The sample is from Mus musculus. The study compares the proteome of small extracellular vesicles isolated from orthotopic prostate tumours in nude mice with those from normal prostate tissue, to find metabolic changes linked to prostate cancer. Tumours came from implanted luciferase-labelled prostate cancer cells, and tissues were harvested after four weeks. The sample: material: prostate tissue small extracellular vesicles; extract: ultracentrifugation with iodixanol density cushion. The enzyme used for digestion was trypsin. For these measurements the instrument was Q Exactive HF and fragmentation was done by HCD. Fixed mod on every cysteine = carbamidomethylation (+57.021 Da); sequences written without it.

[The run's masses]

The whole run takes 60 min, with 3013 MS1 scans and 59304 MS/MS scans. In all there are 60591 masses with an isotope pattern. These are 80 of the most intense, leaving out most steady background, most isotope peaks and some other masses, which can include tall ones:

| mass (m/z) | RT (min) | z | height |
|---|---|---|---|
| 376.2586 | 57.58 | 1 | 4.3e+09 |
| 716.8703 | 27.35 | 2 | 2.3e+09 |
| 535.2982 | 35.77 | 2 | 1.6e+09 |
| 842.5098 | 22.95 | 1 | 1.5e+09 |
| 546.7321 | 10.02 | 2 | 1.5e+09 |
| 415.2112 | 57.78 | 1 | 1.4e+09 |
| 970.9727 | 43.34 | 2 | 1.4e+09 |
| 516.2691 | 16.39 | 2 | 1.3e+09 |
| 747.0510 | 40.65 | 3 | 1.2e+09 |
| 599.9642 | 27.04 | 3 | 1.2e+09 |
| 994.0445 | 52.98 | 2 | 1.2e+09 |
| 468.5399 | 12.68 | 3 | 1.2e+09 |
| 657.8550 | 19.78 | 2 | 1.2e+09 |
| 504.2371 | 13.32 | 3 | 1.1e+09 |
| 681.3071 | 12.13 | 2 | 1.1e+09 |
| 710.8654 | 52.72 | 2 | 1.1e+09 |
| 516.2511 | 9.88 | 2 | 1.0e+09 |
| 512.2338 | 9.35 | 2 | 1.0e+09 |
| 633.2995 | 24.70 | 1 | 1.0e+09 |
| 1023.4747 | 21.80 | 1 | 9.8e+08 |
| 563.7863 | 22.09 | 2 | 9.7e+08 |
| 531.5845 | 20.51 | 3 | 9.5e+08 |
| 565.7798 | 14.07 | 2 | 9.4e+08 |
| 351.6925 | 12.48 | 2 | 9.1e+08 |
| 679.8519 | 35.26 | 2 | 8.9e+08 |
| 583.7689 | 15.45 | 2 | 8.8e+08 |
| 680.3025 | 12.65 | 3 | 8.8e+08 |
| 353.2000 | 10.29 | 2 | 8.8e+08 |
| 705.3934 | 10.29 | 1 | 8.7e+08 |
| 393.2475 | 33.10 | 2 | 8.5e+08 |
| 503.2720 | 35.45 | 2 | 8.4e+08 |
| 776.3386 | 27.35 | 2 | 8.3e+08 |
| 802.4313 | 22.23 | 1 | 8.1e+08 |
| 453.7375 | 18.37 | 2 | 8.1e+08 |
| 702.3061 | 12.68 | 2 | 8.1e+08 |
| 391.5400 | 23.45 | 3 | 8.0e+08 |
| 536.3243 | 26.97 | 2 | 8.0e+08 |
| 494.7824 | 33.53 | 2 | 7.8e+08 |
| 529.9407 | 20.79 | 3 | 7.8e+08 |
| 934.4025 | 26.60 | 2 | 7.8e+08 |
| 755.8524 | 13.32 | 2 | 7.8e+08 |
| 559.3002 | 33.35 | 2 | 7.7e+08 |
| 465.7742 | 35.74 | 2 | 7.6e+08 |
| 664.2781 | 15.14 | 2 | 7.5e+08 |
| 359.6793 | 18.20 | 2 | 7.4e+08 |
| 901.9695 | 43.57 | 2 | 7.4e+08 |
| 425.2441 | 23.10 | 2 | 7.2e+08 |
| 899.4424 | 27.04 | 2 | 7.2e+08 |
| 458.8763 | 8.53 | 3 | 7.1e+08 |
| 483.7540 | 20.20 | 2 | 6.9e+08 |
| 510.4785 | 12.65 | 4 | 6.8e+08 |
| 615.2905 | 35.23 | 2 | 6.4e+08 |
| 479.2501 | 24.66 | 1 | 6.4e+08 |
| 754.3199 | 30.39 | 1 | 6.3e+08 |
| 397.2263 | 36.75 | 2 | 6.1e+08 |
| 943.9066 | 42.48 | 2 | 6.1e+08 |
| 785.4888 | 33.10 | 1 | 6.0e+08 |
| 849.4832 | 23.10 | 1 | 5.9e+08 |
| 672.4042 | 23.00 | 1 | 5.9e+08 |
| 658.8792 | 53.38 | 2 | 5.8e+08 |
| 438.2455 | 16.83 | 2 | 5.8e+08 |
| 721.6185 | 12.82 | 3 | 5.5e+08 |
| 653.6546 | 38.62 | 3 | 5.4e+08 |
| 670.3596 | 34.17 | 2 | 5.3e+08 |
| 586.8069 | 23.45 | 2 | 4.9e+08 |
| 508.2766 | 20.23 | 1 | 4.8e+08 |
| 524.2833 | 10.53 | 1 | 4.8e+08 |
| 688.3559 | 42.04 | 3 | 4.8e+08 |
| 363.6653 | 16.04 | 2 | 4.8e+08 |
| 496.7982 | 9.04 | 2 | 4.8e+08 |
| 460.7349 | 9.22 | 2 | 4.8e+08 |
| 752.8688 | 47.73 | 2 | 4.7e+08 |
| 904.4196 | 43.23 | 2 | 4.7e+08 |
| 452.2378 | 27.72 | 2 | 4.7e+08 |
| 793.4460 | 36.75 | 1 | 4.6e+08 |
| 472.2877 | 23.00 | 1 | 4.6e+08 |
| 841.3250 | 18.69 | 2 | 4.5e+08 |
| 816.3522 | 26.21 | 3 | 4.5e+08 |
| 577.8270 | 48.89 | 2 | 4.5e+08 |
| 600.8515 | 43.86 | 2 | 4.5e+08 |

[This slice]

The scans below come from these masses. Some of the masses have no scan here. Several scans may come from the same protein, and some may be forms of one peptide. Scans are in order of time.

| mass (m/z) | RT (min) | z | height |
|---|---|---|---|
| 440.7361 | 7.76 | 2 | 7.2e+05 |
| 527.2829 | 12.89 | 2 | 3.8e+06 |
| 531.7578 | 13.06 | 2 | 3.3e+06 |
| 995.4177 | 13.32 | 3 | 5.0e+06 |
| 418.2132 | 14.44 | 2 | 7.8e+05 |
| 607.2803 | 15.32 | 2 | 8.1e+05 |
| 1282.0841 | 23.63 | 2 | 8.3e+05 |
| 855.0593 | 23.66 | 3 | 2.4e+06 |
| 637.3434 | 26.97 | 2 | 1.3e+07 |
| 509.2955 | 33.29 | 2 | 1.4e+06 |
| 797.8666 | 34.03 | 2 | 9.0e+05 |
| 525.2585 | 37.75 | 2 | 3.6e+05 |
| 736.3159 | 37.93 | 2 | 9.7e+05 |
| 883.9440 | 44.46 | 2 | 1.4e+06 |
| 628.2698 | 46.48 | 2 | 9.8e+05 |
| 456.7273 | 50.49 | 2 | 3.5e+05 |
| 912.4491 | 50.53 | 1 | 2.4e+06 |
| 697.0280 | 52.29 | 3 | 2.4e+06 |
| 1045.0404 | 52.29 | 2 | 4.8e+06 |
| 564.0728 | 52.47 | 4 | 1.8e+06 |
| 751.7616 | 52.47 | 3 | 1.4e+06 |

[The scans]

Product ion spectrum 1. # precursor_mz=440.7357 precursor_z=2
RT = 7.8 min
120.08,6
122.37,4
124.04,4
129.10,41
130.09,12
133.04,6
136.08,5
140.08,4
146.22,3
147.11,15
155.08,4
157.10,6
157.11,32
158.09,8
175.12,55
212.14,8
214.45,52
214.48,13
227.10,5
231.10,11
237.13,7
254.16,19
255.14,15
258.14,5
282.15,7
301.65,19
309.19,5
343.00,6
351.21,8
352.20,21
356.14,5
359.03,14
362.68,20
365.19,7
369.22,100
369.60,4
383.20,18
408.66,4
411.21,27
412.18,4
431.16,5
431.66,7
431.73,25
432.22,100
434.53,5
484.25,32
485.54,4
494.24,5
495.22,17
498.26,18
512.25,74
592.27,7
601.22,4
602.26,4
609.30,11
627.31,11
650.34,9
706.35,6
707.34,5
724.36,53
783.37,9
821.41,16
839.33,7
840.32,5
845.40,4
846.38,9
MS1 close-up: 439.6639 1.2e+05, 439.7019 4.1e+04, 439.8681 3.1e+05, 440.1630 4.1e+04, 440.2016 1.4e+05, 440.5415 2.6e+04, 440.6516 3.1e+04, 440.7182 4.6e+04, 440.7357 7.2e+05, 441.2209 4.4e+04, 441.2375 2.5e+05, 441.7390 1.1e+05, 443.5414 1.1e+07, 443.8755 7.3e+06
Assigned peaks:
  175.12 y(1)+
  369.22 y(3)+
  498.26 y(4)+
  627.31 y(5)+
  724.36 y(6)+
  362.68 y(6)++
  254.16 b(2)+
  383.20 b(3)+
  512.25 b(4)+
  609.30 b(5)+
  706.35 b(6)+
  157.11 y(1)-H2O+
  158.09 y(1)-NH3+
  255.14 y(2)-NH3+
  351.21 y(3)-H2O+
  352.20 y(3)-NH3+
  707.34 y(6)-NH3+
  237.13 b(2)-NH3+
  365.19 b(3)-H2O+
  494.24 b(4)-H2O+
  495.22 b(4)-NH3+
  592.27 b(5)-NH3+
  484.25 a(4)+
  431.73 p-H2O++
  432.22 p-NH3++
  227.10 internal PE
  356.14 internal PEE
Possible peptides:
#1 RPEEPPR, probability 99%
From: Murinoglobulin-1 (Mug1, P28665)

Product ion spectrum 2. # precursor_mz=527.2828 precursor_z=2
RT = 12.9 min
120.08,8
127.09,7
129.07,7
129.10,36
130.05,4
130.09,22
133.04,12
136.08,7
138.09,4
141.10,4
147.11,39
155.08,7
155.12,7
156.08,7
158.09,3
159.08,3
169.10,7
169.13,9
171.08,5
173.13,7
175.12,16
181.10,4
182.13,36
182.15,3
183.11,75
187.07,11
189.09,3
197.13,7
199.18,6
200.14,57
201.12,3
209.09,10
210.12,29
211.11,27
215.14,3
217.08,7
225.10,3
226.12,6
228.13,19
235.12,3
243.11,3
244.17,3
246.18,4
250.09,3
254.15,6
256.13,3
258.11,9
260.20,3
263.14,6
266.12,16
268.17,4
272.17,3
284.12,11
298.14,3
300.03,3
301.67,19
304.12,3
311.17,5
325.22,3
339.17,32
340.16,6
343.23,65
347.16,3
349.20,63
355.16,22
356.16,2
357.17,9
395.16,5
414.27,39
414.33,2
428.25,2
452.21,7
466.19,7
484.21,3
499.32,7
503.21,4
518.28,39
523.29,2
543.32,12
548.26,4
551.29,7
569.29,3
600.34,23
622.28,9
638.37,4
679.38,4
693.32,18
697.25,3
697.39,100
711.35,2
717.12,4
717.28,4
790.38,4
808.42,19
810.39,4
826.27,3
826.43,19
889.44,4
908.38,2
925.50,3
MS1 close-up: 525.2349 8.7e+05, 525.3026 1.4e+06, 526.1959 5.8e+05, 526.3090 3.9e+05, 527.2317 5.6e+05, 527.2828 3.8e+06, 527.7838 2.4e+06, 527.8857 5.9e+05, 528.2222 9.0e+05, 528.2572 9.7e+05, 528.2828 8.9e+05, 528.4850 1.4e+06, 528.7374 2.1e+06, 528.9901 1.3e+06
Assigned peaks:
  147.11 y(1)+
  246.18 y(2)+
  343.23 y(3)+
  414.27 y(4)+
  600.34 y(6)+
  697.39 y(7)+
  349.20 y(7)++
  826.43 y(8)+
  925.50 y(9)+
  228.13 b(2)+
  357.17 b(3)+
  129.10 y(1)-H2O+
  130.09 y(1)-NH3+
  325.22 y(3)-H2O+
  679.38 y(7)-H2O+
  808.42 y(8)-H2O+
  210.12 b(2)-H2O+
  211.11 b(2)-NH3+
  339.17 b(3)-H2O+
  622.28 b(6)-H2O+
  693.32 b(7)-H2O+
  790.38 b(8)-H2O+
  889.44 b(9)-H2O+
  200.14 a(2)+
  518.28 p-H2O++
  127.09 internal PG-CO
  141.10 internal AP-CO
  155.08 internal PG
  159.08 internal GE-CO
  169.10 internal AP
  169.13 internal PV-CO
  187.07 internal GE
  197.13 internal PV
  258.11 internal GEA
  268.17 internal APV
  284.12 internal EPG
  298.14 internal EAP
  355.16 internal PGEA
  452.21 internal PGEAP
Possible peptides:
#1 QVEPGEAPVK, probability 99%
From: Murinoglobulin-1 (Mug1, P28665) (or a close relative)

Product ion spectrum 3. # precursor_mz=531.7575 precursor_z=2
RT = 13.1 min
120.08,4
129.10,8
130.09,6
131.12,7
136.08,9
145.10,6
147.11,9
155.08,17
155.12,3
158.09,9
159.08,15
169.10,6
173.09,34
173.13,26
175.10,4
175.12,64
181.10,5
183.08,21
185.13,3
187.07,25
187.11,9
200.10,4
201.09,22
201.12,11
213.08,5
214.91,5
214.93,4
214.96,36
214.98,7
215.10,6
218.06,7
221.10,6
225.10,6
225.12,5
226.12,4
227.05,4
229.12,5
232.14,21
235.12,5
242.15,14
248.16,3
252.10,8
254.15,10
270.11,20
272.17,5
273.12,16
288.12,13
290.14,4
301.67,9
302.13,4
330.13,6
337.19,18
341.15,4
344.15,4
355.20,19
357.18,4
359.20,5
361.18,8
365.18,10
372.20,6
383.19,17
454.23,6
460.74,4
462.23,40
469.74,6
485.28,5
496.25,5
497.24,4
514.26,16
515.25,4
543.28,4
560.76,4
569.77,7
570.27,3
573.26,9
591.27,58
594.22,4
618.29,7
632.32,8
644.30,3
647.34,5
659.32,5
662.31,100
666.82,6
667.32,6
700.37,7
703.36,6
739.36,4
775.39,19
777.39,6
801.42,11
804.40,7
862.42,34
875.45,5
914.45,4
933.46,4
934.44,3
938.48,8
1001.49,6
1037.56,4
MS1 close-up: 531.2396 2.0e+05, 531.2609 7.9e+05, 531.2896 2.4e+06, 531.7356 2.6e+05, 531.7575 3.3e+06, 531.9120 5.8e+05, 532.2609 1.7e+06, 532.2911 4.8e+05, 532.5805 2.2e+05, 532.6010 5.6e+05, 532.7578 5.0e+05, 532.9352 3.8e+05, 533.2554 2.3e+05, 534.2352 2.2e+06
Assigned peaks:
  175.12 y(1)+
  232.14 y(2)+
  361.18 y(3)+
  462.23 y(4)+
  591.27 y(5)+
  662.31 y(6)+
  775.39 y(7)+
  862.42 y(8)+
  933.46 y(9)+
  201.09 b(2)+
  288.12 b(3)+
  158.09 y(1)-NH3+
  573.26 y(5)-H2O+
  644.30 y(6)-H2O+
  183.08 b(2)-H2O+
  270.11 b(3)-H2O+
  383.19 b(4)-H2O+
  454.23 b(5)-H2O+
  173.09 a(2)+
  159.08 internal AS
  173.13 internal SL-CO
  185.13 internal LA
  187.07 internal EG
  201.12 internal SL
  302.13 internal AET
Possible peptides:
#1 EASLAETEGR, probability 99%
From: Keratin, type I cytoskeletal 10 (KRT10, P13645, Homo sapiens) (or a close relative), a common contaminant

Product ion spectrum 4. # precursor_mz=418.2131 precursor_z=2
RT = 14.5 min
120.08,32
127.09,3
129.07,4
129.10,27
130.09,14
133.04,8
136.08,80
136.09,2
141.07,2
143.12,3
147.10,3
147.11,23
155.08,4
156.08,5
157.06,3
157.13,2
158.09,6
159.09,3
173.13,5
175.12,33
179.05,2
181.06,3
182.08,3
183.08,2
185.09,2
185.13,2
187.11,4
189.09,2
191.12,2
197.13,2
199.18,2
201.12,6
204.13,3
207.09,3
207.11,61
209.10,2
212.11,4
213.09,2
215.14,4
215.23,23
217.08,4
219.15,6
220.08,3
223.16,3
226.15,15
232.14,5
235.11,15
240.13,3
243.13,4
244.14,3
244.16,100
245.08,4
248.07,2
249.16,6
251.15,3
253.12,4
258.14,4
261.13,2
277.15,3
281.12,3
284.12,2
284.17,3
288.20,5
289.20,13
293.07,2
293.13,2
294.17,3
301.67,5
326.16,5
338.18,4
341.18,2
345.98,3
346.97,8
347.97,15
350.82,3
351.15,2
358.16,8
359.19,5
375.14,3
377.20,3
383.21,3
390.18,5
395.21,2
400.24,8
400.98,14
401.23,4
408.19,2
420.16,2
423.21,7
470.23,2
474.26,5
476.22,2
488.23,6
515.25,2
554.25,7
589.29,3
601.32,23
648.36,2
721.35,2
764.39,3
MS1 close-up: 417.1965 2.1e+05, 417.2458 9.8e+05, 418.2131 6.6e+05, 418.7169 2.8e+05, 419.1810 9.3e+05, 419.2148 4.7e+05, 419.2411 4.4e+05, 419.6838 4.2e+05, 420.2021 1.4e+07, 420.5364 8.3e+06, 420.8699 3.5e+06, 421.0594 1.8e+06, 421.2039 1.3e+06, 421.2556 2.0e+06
Assigned peaks:
  147.11 y(1)+
  244.16 y(2)+
  359.19 y(3)+
  488.23 y(4)+
  601.32 y(5)+
  235.11 b(2)+
  129.10 y(1)-H2O+
  130.09 y(1)-NH3+
  226.15 y(2)-H2O+
  341.18 y(3)-H2O+
  207.11 a(2)+
  185.09 internal DP-CO
  213.09 internal DP
  215.14 internal IE-CO
  217.08 internal ED-CO
  243.13 internal IE
  245.08 internal ED
  249.16 internal YI-CO
  277.15 internal YI
  358.16 internal IED
  136.08 imm(Y)
Possible peptides:
#1 AYIEDPK, probability 99%
From: Murinoglobulin-1 (Mug1, P28665) (or a close relative)

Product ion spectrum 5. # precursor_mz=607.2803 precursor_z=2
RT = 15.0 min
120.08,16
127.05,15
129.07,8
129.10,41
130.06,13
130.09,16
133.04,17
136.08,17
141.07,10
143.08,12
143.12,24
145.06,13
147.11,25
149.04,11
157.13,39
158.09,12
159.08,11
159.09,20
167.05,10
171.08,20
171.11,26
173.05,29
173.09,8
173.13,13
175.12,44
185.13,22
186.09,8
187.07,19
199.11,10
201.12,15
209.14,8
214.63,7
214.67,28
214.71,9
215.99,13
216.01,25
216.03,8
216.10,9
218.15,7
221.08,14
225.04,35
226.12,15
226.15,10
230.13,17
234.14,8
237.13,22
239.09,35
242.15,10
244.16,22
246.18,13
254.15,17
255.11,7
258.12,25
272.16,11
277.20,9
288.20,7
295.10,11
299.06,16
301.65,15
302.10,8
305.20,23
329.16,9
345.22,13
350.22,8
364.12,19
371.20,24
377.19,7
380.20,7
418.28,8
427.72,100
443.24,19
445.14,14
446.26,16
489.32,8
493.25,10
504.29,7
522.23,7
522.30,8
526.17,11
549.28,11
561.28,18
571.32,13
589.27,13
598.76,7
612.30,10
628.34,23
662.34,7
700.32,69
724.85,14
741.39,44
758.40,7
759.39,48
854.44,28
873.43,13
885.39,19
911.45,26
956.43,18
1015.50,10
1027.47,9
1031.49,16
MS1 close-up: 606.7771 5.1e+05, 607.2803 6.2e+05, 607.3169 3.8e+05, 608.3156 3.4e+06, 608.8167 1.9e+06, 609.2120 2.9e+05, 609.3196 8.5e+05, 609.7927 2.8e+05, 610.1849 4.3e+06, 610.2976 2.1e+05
Assigned peaks:
  175.12 y(1)+
  443.24 y(5)+
  700.32 y(7)+
  885.39 y(9)+
  956.43 y(10)+
  1027.47 y(11)+
  258.12 b(2)+
  329.16 b(3)+
  158.09 y(1)-NH3+
  230.13 a(2)+
  598.76 p-NH3++
  133.04 imm(C(cam))
  159.09 imm(W)
Possible peptides:
#1 WAAGQPCPGGGR, probability 99%
From: Bone marrow proteoglycan (Prg2, Q61878)

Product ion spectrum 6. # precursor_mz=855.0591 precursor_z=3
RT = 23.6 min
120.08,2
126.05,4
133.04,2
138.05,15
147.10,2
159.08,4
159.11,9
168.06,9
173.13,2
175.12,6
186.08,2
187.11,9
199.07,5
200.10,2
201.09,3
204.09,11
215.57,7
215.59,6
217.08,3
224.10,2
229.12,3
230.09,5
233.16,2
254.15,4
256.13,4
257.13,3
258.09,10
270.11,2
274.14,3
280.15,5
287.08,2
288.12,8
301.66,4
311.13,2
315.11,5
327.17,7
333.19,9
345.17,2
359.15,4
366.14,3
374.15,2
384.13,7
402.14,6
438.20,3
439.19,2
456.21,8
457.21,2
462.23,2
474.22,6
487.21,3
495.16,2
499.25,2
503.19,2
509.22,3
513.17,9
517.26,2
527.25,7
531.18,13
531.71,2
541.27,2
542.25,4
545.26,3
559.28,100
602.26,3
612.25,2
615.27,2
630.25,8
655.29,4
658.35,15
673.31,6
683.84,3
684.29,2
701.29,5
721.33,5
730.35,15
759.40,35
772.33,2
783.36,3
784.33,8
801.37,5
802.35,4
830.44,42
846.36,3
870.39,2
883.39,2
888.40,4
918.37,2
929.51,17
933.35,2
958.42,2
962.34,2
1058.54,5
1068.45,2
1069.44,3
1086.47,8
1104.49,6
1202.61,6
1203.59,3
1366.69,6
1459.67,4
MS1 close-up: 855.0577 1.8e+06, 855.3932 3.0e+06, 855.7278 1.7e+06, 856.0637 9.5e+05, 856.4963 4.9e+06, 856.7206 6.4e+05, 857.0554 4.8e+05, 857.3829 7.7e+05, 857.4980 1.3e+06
Assigned peaks:
  175.12 y(1)+
  333.19 y(3)+
  462.23 y(4)+
  559.28 y(5)+
  280.15 y(5)++
  658.35 y(6)+
  759.40 y(7)+
  830.44 y(8)+
  929.51 y(9)+
  1058.54 y(10)+
  1202.61 y(12)+
  1459.67 y(14)+
  730.35 y(14)++
  187.11 b(2)+
  274.14 b(3)+
  345.17 b(4)+
  474.22 b(5)+
  545.26 b(6)+
  673.31 b(7)+
  801.37 b(8)+
  888.40 b(9)+
  1104.49 b(11)+
  541.27 y(5)-H2O+
  542.25 y(5)-NH3+
  721.33 y(14)-H2O++
  256.13 b(3)-H2O+
  327.17 b(4)-H2O+
  456.21 b(5)-H2O+
  527.25 b(6)-H2O+
  655.29 b(7)-H2O+
  783.36 b(8)-H2O+
  870.39 b(9)-H2O+
  958.42 b(10)-NH3+
  1086.47 b(11)-H2O+
  159.11 a(2)+
  517.26 a(6)+
  159.08 internal SA
  199.07 internal SE-H2O
  200.10 internal AQ
  201.09 internal AE
  217.08 internal SE
  229.12 internal EV
  230.09 internal PC-CO
  257.13 internal QQ
  258.09 internal PC
  270.11 internal SAE-H2O
  288.12 internal SAE
  315.11 internal PCG
  359.15 internal SAEA
  402.14 internal PCGS
  457.21 internal EAQQ
  531.18 internal PCGSE
  630.25 internal PCGSEV
  133.04 imm(C(cam))
Possible peptides:
#1 SVSAEAQQSSEPCGSEVATVPETGR, probability 99%
From: Murinoglobulin-1 (Mug1, P28665)

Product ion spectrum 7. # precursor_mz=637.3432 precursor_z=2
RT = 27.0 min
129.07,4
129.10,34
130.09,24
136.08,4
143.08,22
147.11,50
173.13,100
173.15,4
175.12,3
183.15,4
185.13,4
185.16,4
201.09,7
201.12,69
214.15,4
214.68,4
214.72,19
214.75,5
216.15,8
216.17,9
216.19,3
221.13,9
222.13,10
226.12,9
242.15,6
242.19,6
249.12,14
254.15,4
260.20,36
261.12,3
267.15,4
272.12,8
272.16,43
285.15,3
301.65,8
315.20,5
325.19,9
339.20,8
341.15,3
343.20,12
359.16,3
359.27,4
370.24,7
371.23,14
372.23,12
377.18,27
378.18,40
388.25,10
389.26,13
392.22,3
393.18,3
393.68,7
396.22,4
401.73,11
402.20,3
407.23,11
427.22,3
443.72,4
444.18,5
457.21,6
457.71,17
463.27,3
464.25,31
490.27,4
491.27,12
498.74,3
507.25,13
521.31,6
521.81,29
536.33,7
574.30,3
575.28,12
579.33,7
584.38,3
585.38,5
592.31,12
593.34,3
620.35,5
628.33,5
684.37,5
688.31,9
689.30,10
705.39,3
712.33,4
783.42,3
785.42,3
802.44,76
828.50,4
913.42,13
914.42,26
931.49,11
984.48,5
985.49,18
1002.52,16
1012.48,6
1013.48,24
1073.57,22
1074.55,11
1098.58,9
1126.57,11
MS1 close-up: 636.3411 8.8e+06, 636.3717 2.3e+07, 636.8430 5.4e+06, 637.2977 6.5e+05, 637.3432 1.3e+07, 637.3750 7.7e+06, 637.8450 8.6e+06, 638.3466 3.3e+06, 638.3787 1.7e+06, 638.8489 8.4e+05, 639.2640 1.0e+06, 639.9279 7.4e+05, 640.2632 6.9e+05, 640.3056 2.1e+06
Assigned peaks:
  147.11 y(1)+
  407.23 y(3)+
  464.25 y(4)+
  592.31 y(5)+
  705.39 y(6)+
  802.44 y(7)+
  931.49 y(8)+
  1002.52 y(9)+
  1073.57 y(10)+
  201.12 b(2)+
  272.16 b(3)+
  343.20 b(4)+
  129.10 y(1)-H2O+
  130.09 y(1)-NH3+
  575.28 y(5)-NH3+
  785.42 y(7)-NH3+
  254.15 b(3)-H2O+
  325.19 b(4)-H2O+
  173.13 a(2)+
  315.20 a(4)+
  628.33 p-H2O++
  143.08 internal AA
  185.13 internal LA
  201.09 internal AE
  214.15 internal IQ-CO
  242.15 internal IQ
  261.12 internal PY
  272.12 internal AAE
  339.20 internal PIQ
  396.22 internal PIQG
  136.08 imm(Y)
Possible peptides:
#1 SLAAEPIQGPYK, probability 99%
From: Murinoglobulin-1 (Mug1, P28665) (or a close relative)

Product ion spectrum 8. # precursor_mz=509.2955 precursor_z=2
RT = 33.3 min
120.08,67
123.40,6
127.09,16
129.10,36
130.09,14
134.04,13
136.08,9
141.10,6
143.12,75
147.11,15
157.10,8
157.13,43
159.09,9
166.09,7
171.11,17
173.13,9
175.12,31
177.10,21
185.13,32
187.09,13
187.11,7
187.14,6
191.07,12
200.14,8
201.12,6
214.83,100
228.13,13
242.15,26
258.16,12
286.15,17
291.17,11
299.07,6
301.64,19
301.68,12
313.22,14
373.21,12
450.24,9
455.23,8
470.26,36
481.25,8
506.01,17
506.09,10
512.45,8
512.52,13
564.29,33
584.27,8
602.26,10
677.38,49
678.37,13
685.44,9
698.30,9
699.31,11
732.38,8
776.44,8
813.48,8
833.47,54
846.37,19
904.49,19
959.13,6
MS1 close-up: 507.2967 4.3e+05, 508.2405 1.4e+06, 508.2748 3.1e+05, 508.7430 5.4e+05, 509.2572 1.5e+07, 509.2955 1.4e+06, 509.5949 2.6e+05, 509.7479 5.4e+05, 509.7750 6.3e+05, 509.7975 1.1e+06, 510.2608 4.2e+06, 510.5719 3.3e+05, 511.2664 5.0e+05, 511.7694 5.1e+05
Assigned peaks:
  175.12 y(1)+
  450.24 y(3)+
  564.29 y(4)+
  677.38 y(5)+
  776.44 y(6)+
  833.47 y(7)+
  904.49 y(8)+
  185.13 b(2)+
  242.15 b(3)+
  286.15 y(2)-NH3+
  157.13 a(2)+
  228.13 internal AGV
  120.08 imm(F)
Possible peptides:
#1 LAGVINFQR, probability 99%
From: 26S proteasome non-ATPase regulatory subunit 12 (Psmd12, Q9D8W5)

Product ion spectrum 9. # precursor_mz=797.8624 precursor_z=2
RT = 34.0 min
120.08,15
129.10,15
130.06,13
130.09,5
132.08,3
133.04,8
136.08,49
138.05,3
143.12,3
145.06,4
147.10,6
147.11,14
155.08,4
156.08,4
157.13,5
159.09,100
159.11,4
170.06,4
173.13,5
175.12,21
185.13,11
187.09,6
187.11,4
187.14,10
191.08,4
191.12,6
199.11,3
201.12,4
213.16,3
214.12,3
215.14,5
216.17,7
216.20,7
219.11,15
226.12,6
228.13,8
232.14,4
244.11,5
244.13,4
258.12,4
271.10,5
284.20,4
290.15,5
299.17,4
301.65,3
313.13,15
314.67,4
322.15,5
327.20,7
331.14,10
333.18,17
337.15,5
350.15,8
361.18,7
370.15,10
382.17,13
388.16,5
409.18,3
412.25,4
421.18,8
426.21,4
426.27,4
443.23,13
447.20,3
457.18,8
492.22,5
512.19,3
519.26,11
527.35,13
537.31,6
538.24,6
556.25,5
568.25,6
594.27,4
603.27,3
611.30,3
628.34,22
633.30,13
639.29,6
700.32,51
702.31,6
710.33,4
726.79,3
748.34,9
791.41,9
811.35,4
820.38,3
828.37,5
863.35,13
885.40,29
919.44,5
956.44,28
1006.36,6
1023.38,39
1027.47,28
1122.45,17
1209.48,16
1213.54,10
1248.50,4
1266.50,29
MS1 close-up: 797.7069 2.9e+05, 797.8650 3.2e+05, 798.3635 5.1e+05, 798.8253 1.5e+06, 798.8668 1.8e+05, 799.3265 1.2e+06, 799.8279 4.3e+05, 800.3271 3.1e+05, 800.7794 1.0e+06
Against scan 5, this peptide measures about 381.16 Da heavier. Recurring here: that scan's y(1)+, y(5)+, y(7)+, y(9)+, y(10)+ and y(11)+. Shifted by that mass: that scan's b(2)+ to 639.29 (b(5)+ here), b(3)+ to 710.33 (b(6)+ here).
Assigned peaks:
  175.12 y(1)+
  232.14 y(2)+
  443.23 y(5)+
  603.27 y(6)+
  700.32 y(7)+
  828.37 y(8)+
  885.40 y(9)+
  956.44 y(10)+
  1027.47 y(11)+
  1213.54 y(12)+
  219.11 b(2)+
  382.17 b(3)+
  568.25 b(4)+
  639.29 b(5)+
  710.33 b(6)+
  426.21 y(5)-NH3+
  811.35 y(8)-NH3+
  191.12 a(2)+
  155.08 internal PG
  226.12 internal QP
  322.15 internal YW-CO
  350.15 internal YW
  421.18 internal AYW
  492.22 internal AYWA
  120.08 imm(F)
  133.04 imm(C(cam))
  136.08 imm(Y)
  159.09 imm(W)
Possible peptides:
#1 FAYWAAGQPCPGGGR, probability 99%
From: Bone marrow proteoglycan (Prg2, Q61878)

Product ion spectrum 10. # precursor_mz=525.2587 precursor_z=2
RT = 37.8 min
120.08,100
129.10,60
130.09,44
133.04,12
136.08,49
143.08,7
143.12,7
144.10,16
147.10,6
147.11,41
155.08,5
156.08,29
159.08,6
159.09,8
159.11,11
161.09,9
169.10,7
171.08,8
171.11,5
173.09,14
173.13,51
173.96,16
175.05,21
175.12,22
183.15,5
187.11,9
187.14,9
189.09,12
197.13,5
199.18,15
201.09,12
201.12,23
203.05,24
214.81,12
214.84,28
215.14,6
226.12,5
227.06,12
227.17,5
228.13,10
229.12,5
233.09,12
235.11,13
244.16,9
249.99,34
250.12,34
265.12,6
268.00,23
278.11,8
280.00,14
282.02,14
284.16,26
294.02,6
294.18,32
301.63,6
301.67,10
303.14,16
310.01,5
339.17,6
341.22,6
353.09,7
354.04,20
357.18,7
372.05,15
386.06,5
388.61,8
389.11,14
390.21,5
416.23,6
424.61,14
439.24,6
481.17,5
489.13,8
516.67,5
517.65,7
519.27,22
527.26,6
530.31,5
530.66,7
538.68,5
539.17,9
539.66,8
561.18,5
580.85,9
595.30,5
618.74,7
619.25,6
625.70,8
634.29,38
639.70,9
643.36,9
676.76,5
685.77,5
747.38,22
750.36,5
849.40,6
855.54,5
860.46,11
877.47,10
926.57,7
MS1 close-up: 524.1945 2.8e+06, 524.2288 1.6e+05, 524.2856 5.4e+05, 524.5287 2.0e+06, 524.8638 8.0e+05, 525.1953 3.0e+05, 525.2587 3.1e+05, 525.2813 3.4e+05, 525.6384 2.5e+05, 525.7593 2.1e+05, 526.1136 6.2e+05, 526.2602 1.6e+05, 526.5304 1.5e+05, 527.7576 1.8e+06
Assigned peaks:
  156.08 y(1)+
  303.14 y(2)+
  416.23 y(3)+
  643.36 y(5)+
  278.11 b(2)+
  634.29 b(5)+
  747.38 b(6)+
  527.26 y(4)-NH3+
  250.12 a(2)+
  339.17 internal EVQ-H2O
  341.22 internal VQL
  357.18 internal EVQ
  120.08 imm(F)
  136.08 imm(Y)
Possible peptides:
#1 NYEVQLFH, probability 40%
From: Murinoglobulin-1 (Mug1, P28665) (or a close relative), if the peptide is right

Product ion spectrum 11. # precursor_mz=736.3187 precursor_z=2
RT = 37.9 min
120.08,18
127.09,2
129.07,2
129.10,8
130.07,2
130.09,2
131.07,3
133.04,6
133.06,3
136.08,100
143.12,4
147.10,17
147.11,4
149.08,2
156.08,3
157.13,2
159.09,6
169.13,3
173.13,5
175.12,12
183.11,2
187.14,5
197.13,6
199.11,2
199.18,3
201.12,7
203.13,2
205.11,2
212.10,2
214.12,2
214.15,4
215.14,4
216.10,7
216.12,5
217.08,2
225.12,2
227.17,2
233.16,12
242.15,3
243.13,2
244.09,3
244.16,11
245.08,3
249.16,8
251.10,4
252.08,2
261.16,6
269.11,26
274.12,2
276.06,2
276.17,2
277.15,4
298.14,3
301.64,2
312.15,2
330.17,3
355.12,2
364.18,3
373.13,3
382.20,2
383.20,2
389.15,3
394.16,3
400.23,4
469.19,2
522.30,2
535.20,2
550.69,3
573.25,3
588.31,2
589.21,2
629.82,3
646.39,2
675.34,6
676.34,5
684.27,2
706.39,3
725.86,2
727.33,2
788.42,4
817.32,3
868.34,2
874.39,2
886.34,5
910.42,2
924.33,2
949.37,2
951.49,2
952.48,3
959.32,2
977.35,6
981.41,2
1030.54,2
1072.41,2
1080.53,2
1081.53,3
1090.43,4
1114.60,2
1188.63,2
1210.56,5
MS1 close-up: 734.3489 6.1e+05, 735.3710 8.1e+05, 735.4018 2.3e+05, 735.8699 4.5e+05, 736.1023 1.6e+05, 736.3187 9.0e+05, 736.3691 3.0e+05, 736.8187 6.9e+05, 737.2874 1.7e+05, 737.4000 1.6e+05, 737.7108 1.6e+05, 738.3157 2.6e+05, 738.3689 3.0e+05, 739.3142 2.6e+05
Assigned peaks:
  269.11 y(2)+
  201.12 b(2)+
  330.17 b(3)+
  573.25 b(5)+
  817.32 b(7)+
  977.35 b(8)+
  1090.43 b(9)+
  251.10 y(2)-H2O+
  364.18 y(3)-H2O+
  183.11 b(2)-H2O+
  312.15 b(3)-H2O+
  173.13 a(2)+
  373.13 internal EDQ
  389.15 internal DCI
  133.04 imm(C(cam))
  136.08 imm(Y)
Possible peptides:
#1 LSEDQEDCILYS, probability 99%
From: Murinoglobulin-1 (Mug1, P28665)

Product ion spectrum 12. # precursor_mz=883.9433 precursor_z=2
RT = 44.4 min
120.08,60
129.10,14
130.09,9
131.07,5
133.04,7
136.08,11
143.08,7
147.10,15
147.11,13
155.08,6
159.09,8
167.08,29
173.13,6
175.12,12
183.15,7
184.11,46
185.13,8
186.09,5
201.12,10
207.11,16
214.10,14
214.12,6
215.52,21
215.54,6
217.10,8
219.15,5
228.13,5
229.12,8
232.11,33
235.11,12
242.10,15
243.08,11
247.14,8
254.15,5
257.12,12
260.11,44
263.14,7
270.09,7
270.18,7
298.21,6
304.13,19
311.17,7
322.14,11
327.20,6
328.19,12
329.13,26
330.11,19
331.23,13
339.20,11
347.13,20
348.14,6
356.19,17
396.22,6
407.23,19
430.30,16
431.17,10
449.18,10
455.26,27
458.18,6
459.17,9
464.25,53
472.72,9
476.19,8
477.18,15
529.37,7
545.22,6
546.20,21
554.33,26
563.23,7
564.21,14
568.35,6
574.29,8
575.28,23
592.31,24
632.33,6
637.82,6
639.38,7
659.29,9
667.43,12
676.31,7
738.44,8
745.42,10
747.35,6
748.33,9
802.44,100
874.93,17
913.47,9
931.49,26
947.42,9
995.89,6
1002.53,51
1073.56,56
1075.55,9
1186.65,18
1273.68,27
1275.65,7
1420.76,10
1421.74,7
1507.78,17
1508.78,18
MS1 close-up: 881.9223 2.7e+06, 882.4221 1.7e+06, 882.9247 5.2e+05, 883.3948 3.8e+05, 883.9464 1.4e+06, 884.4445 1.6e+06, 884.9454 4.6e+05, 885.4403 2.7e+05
Compared with scan 7, this peptide measures about 493.20 Da heavier. Recurring here: scan 7's y(1)+, y(3)+, y(4)+, y(5)+, y(7)+, y(8)+, y(9)+ and y(10)+.
Assigned peaks:
  147.11 y(1)+
  407.23 y(3)+
  464.25 y(4)+
  592.31 y(5)+
  802.44 y(7)+
  931.49 y(8)+
  1002.53 y(9)+
  1073.56 y(10)+
  1186.65 y(11)+
  1273.68 y(12)+
  1420.76 y(13)+
  1507.78 y(14)+
  260.11 b(2)+
  347.13 b(3)+
  129.10 y(1)-H2O+
  130.09 y(1)-NH3+
  575.28 y(5)-NH3+
  913.47 y(8)-H2O+
  242.10 b(2)-H2O+
  243.08 b(2)-NH3+
  329.13 b(3)-H2O+
  330.11 b(3)-NH3+
  476.19 b(4)-H2O+
  477.18 b(4)-NH3+
  563.23 b(5)-H2O+
  564.21 b(5)-NH3+
  676.31 b(6)-H2O+
  747.35 b(7)-H2O+
  748.33 b(7)-NH3+
  947.42 b(9)-H2O+
  232.11 a(2)+
  874.93 p-H2O++
  143.08 internal AA
  155.08 internal GP
  173.13 internal SL-CO
  185.13 internal LA
  186.09 internal QG
  201.12 internal SL
  207.11 internal SF-CO
  217.10 internal SF-H2O
  235.11 internal SF
  304.13 internal SFS-H2O
  322.14 internal SFS
  339.20 internal PIQ
  396.22 internal PIQG
  120.08 imm(F)
  136.08 imm(Y)
  1508.78 y(14)+ M+1
Possible peptides:
#1 QMSFSLAAEPIQGPYK, probability 99%
From: Murinoglobulin-1 (Mug1, P28665) (or a close relative)

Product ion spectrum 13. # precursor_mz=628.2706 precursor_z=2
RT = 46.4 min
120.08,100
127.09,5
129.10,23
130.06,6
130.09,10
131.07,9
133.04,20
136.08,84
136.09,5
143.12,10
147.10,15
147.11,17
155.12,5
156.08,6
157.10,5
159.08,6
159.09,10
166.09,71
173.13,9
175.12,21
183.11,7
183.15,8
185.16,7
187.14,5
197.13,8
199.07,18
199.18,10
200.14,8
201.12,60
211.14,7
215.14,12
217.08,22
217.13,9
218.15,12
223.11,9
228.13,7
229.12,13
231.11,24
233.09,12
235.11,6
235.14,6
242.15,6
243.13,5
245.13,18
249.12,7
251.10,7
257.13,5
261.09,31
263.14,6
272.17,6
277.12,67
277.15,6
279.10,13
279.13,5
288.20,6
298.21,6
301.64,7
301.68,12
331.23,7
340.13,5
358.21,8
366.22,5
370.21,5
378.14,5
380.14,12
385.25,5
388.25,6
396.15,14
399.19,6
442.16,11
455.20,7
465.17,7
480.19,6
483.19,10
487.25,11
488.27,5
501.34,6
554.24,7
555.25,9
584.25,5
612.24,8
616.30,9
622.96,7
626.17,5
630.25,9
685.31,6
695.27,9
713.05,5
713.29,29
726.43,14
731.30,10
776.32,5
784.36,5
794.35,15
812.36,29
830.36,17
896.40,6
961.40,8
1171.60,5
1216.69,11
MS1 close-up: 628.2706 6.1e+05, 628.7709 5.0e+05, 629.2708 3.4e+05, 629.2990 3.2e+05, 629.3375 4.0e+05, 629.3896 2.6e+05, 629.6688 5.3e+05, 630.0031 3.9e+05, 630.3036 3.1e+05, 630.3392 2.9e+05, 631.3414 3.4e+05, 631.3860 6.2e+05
Assigned peaks:
  166.09 y(1)+
  396.15 b(3)+
  483.19 b(4)+
  630.25 b(5)+
  731.30 b(6)+
  830.36 b(7)+
  961.40 b(8)+
  277.12 y(2)-H2O+
  378.14 b(3)-H2O+
  465.17 b(4)-H2O+
  612.24 b(5)-H2O+
  713.29 b(6)-H2O+
  812.36 b(7)-H2O+
  120.08 imm(F)
Possible peptides:
#1 EEHSFTVMEF, probability 99%
From: Murinoglobulin-1 (Mug1, P28665) (or a close relative)

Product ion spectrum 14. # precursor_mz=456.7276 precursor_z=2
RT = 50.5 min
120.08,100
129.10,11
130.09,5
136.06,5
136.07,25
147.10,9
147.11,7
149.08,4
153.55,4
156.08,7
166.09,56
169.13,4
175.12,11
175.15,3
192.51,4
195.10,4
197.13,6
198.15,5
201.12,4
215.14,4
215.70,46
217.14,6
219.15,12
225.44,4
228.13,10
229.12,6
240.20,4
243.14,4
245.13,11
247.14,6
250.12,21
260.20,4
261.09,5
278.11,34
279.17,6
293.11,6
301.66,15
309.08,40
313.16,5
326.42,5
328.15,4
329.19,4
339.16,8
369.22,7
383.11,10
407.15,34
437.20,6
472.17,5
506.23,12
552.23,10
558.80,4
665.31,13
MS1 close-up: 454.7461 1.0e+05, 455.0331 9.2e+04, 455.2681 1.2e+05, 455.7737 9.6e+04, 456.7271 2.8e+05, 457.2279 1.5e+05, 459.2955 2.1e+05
Assigned peaks:
  166.09 y(1)+
  279.17 y(2)+
  278.11 b(2)+
  407.15 b(3)+
  506.23 b(4)+
  261.09 b(2)-NH3+
  250.12 a(2)+
  201.12 internal EV-CO
  228.13 internal VQ
  229.12 internal EV
  293.11 internal YE
  120.08 imm(F)
  136.07 imm(Y)
Possible peptides:
#1 NYEVQLF, probability 95%
From: Murinoglobulin-1 (Mug1, P28665) (or a close relative)

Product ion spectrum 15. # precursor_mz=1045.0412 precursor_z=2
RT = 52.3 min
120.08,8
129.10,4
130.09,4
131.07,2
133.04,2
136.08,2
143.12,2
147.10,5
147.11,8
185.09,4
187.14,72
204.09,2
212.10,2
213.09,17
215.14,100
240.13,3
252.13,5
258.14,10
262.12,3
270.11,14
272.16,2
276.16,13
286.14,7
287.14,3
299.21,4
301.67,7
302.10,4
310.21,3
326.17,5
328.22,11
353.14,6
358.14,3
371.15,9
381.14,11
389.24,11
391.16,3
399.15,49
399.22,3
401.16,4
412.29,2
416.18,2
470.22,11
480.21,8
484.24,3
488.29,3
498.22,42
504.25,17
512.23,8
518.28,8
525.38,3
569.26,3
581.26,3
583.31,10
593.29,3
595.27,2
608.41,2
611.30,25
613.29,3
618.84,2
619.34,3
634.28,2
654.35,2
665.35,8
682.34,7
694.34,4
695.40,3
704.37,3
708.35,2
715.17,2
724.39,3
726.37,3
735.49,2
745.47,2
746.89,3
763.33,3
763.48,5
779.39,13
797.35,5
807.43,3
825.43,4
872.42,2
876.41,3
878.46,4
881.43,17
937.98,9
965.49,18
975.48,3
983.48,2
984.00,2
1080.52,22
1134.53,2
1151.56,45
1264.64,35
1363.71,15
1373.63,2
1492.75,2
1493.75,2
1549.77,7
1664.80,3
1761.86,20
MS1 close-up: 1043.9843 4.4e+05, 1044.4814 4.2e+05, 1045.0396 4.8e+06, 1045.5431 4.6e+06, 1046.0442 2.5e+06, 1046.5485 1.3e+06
Assigned peaks:
  147.11 y(1)+
  276.16 y(2)+
  389.24 y(3)+
  518.28 y(4)+
  665.35 y(5)+
  779.39 y(6)+
  878.46 y(7)+
  965.49 y(8)+
  1080.52 y(9)+
  1151.56 y(10)+
  1264.64 y(11)+
  1363.71 y(12)+
  1492.75 y(13)+
  1549.77 y(14)+
  1664.80 y(15)+
  1761.86 y(16)+
  881.43 y(16)++
  937.98 y(17)++
  215.14 b(2)+
  328.22 b(3)+
  726.37 b(7)+
  825.43 b(8)+
  129.10 y(1)-H2O+
  130.09 y(1)-NH3+
  258.14 y(2)-H2O+
  1134.53 y(10)-NH3+
  872.42 y(16)-H2O++
  310.21 b(3)-H2O+
  708.35 b(7)-H2O+
  807.43 b(8)-H2O+
  187.14 a(2)+
  185.09 internal PD-CO
  213.09 internal PD
  262.12 internal NF
  270.11 internal PDG
  286.14 internal GEV
  302.10 internal DGE
  326.17 internal LPD
  391.16 internal NFE
  399.15 internal PDGE
  401.16 internal DGEV
  416.18 internal DSVN
  498.22 internal PDGEV
  504.25 internal NFEI
  611.30 internal PDGEVI
  120.08 imm(F)
  1493.75 y(13)+ M+1
Possible peptides:
#1 TILPDGEVIADSVNFEIEK, probability 99%
From: Murinoglobulin-1 (Mug1, P28665) (or a close relative)

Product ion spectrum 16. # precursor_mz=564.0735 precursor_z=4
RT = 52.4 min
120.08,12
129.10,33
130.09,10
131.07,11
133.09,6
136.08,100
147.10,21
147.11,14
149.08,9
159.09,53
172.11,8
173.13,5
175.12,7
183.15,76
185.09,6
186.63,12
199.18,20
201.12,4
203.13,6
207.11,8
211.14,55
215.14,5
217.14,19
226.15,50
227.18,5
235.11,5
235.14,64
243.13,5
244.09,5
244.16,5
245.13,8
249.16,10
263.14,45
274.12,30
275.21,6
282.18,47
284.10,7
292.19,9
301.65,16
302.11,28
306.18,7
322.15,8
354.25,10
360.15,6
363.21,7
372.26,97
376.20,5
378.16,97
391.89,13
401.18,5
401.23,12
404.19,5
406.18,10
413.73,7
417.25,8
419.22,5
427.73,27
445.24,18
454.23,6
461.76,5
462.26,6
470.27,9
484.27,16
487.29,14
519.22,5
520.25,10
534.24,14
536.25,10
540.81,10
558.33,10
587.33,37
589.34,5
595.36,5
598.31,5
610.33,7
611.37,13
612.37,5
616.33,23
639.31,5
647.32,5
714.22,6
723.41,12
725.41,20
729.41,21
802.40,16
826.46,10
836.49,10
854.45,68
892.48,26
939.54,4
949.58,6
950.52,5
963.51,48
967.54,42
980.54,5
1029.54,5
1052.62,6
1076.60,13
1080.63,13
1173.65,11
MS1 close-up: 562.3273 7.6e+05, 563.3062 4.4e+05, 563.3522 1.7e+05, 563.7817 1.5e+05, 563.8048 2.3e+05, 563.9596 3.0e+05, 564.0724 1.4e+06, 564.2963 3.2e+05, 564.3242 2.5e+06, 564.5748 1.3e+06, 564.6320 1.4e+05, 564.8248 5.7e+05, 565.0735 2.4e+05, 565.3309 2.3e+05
Assigned peaks:
  147.11 y(1)+
  275.21 y(2)+
  372.26 y(3)+
  186.63 y(3)++
  487.29 y(4)+
  616.33 y(5)+
  729.41 y(6)+
  892.48 y(7)+
  963.51 y(8)+
  1076.60 y(9)+
  1173.65 y(10)+
  587.33 y(10)++
  391.89 y(10)+++
  245.13 b(2)+
  401.23 b(3)+
  201.12 b(3)++
  611.37 b(5)+
  725.41 b(6)+
  363.21 b(6)++
  854.45 b(7)+
  427.73 b(7)++
  967.54 b(8)+
  484.27 b(8)++
  1080.63 b(9)+
  540.81 b(9)++
  589.34 b(10)++
  129.10 y(1)-H2O+
  130.09 y(1)-NH3+
  354.25 y(3)-H2O+
  235.14 y(4)-H2O++
  598.31 y(5)-H2O+
  1052.62 y(18)-H2O++
  419.22 b(7)-NH3++
  950.52 b(8)-NH3+
  217.14 a(2)+
  826.46 a(7)+
  939.54 a(8)+
  183.15 internal PL-CO
  199.18 internal LL-CO
  207.11 internal AY-CO
  211.14 internal PL
  215.14 internal EL-CO
  226.15 internal PK
  227.18 internal LL
  235.11 internal AY
  243.13 internal EL
  244.09 internal NE
  282.18 internal PLA
  445.24 internal PLAY
  454.23 internal PLNE
  558.33 internal PLAYI
  136.08 imm(Y)
Possible peptides:
#1 MLRPLNELLPLAYIEDPKK, probability 99%
From: Murinoglobulin-1 (Mug1, P28665)

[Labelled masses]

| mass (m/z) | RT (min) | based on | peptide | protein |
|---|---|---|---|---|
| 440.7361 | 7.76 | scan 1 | RPEEPPR | Mug1 |
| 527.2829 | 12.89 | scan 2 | QVEPGEAPVK | Mug1 (or a close relative) |
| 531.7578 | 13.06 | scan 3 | EASLAETEGR | KRT10 of Homo sapiens (or a close relative), a contaminant |
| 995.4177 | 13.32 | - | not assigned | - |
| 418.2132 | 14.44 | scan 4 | AYIEDPK | Mug1 (or a close relative) |
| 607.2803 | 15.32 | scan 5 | WAAGQPCPGGGR | Prg2 |
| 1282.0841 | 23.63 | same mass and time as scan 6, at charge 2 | SVSAEAQQSSEPCGSEVATVPETGR | Mug1 |
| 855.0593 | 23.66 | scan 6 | SVSAEAQQSSEPCGSEVATVPETGR | Mug1 |
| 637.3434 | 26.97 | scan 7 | SLAAEPIQGPYK | Mug1 (or a close relative) |
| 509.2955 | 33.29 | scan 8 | LAGVINFQR | Psmd12 |
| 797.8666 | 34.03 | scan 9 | FAYWAAGQPCPGGGR | Prg2 |
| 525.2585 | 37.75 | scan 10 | NYEVQLFH (only a guess) | Mug1 (or a close relative), if the peptide is right |
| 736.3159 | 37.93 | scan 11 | LSEDQEDCILYS | Mug1 |
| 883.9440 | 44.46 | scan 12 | QMSFSLAAEPIQGPYK | Mug1 (or a close relative) |
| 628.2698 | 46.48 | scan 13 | EEHSFTVMEF | Mug1 (or a close relative) |
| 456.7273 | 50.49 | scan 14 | NYEVQLF | Mug1 (or a close relative) |
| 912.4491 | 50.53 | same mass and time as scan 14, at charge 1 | NYEVQLF | Mug1 (or a close relative) |
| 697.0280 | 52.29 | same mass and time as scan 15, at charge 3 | TILPDGEVIADSVNFEIEK | Mug1 (or a close relative) |
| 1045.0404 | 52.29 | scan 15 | TILPDGEVIADSVNFEIEK | Mug1 (or a close relative) |
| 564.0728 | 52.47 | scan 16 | MLRPLNELLPLAYIEDPKK | Mug1 |
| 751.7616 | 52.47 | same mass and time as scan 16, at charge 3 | MLRPLNELLPLAYIEDPKK | Mug1 |

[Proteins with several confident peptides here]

- Scans 1, 2, 4, 6, 7, 11, 12, 13, 14, 15 and 16: 11 peptides of Murinoglobulin-1 (Mug1, P28665). These scans cover residues 154-172, 189-204, 215-224, 304-310, 504-513, 536-554, 627-638, 714-720 and 873-897 of its 1476 residues. 7 of the peptides could also come from a close relative. Scan 10 may belong here too.
- Scans 5 and 9: 2 peptides of Bone marrow proteoglycan (Prg2, Q61878). These scans cover residues 183-197 of its 223 residues.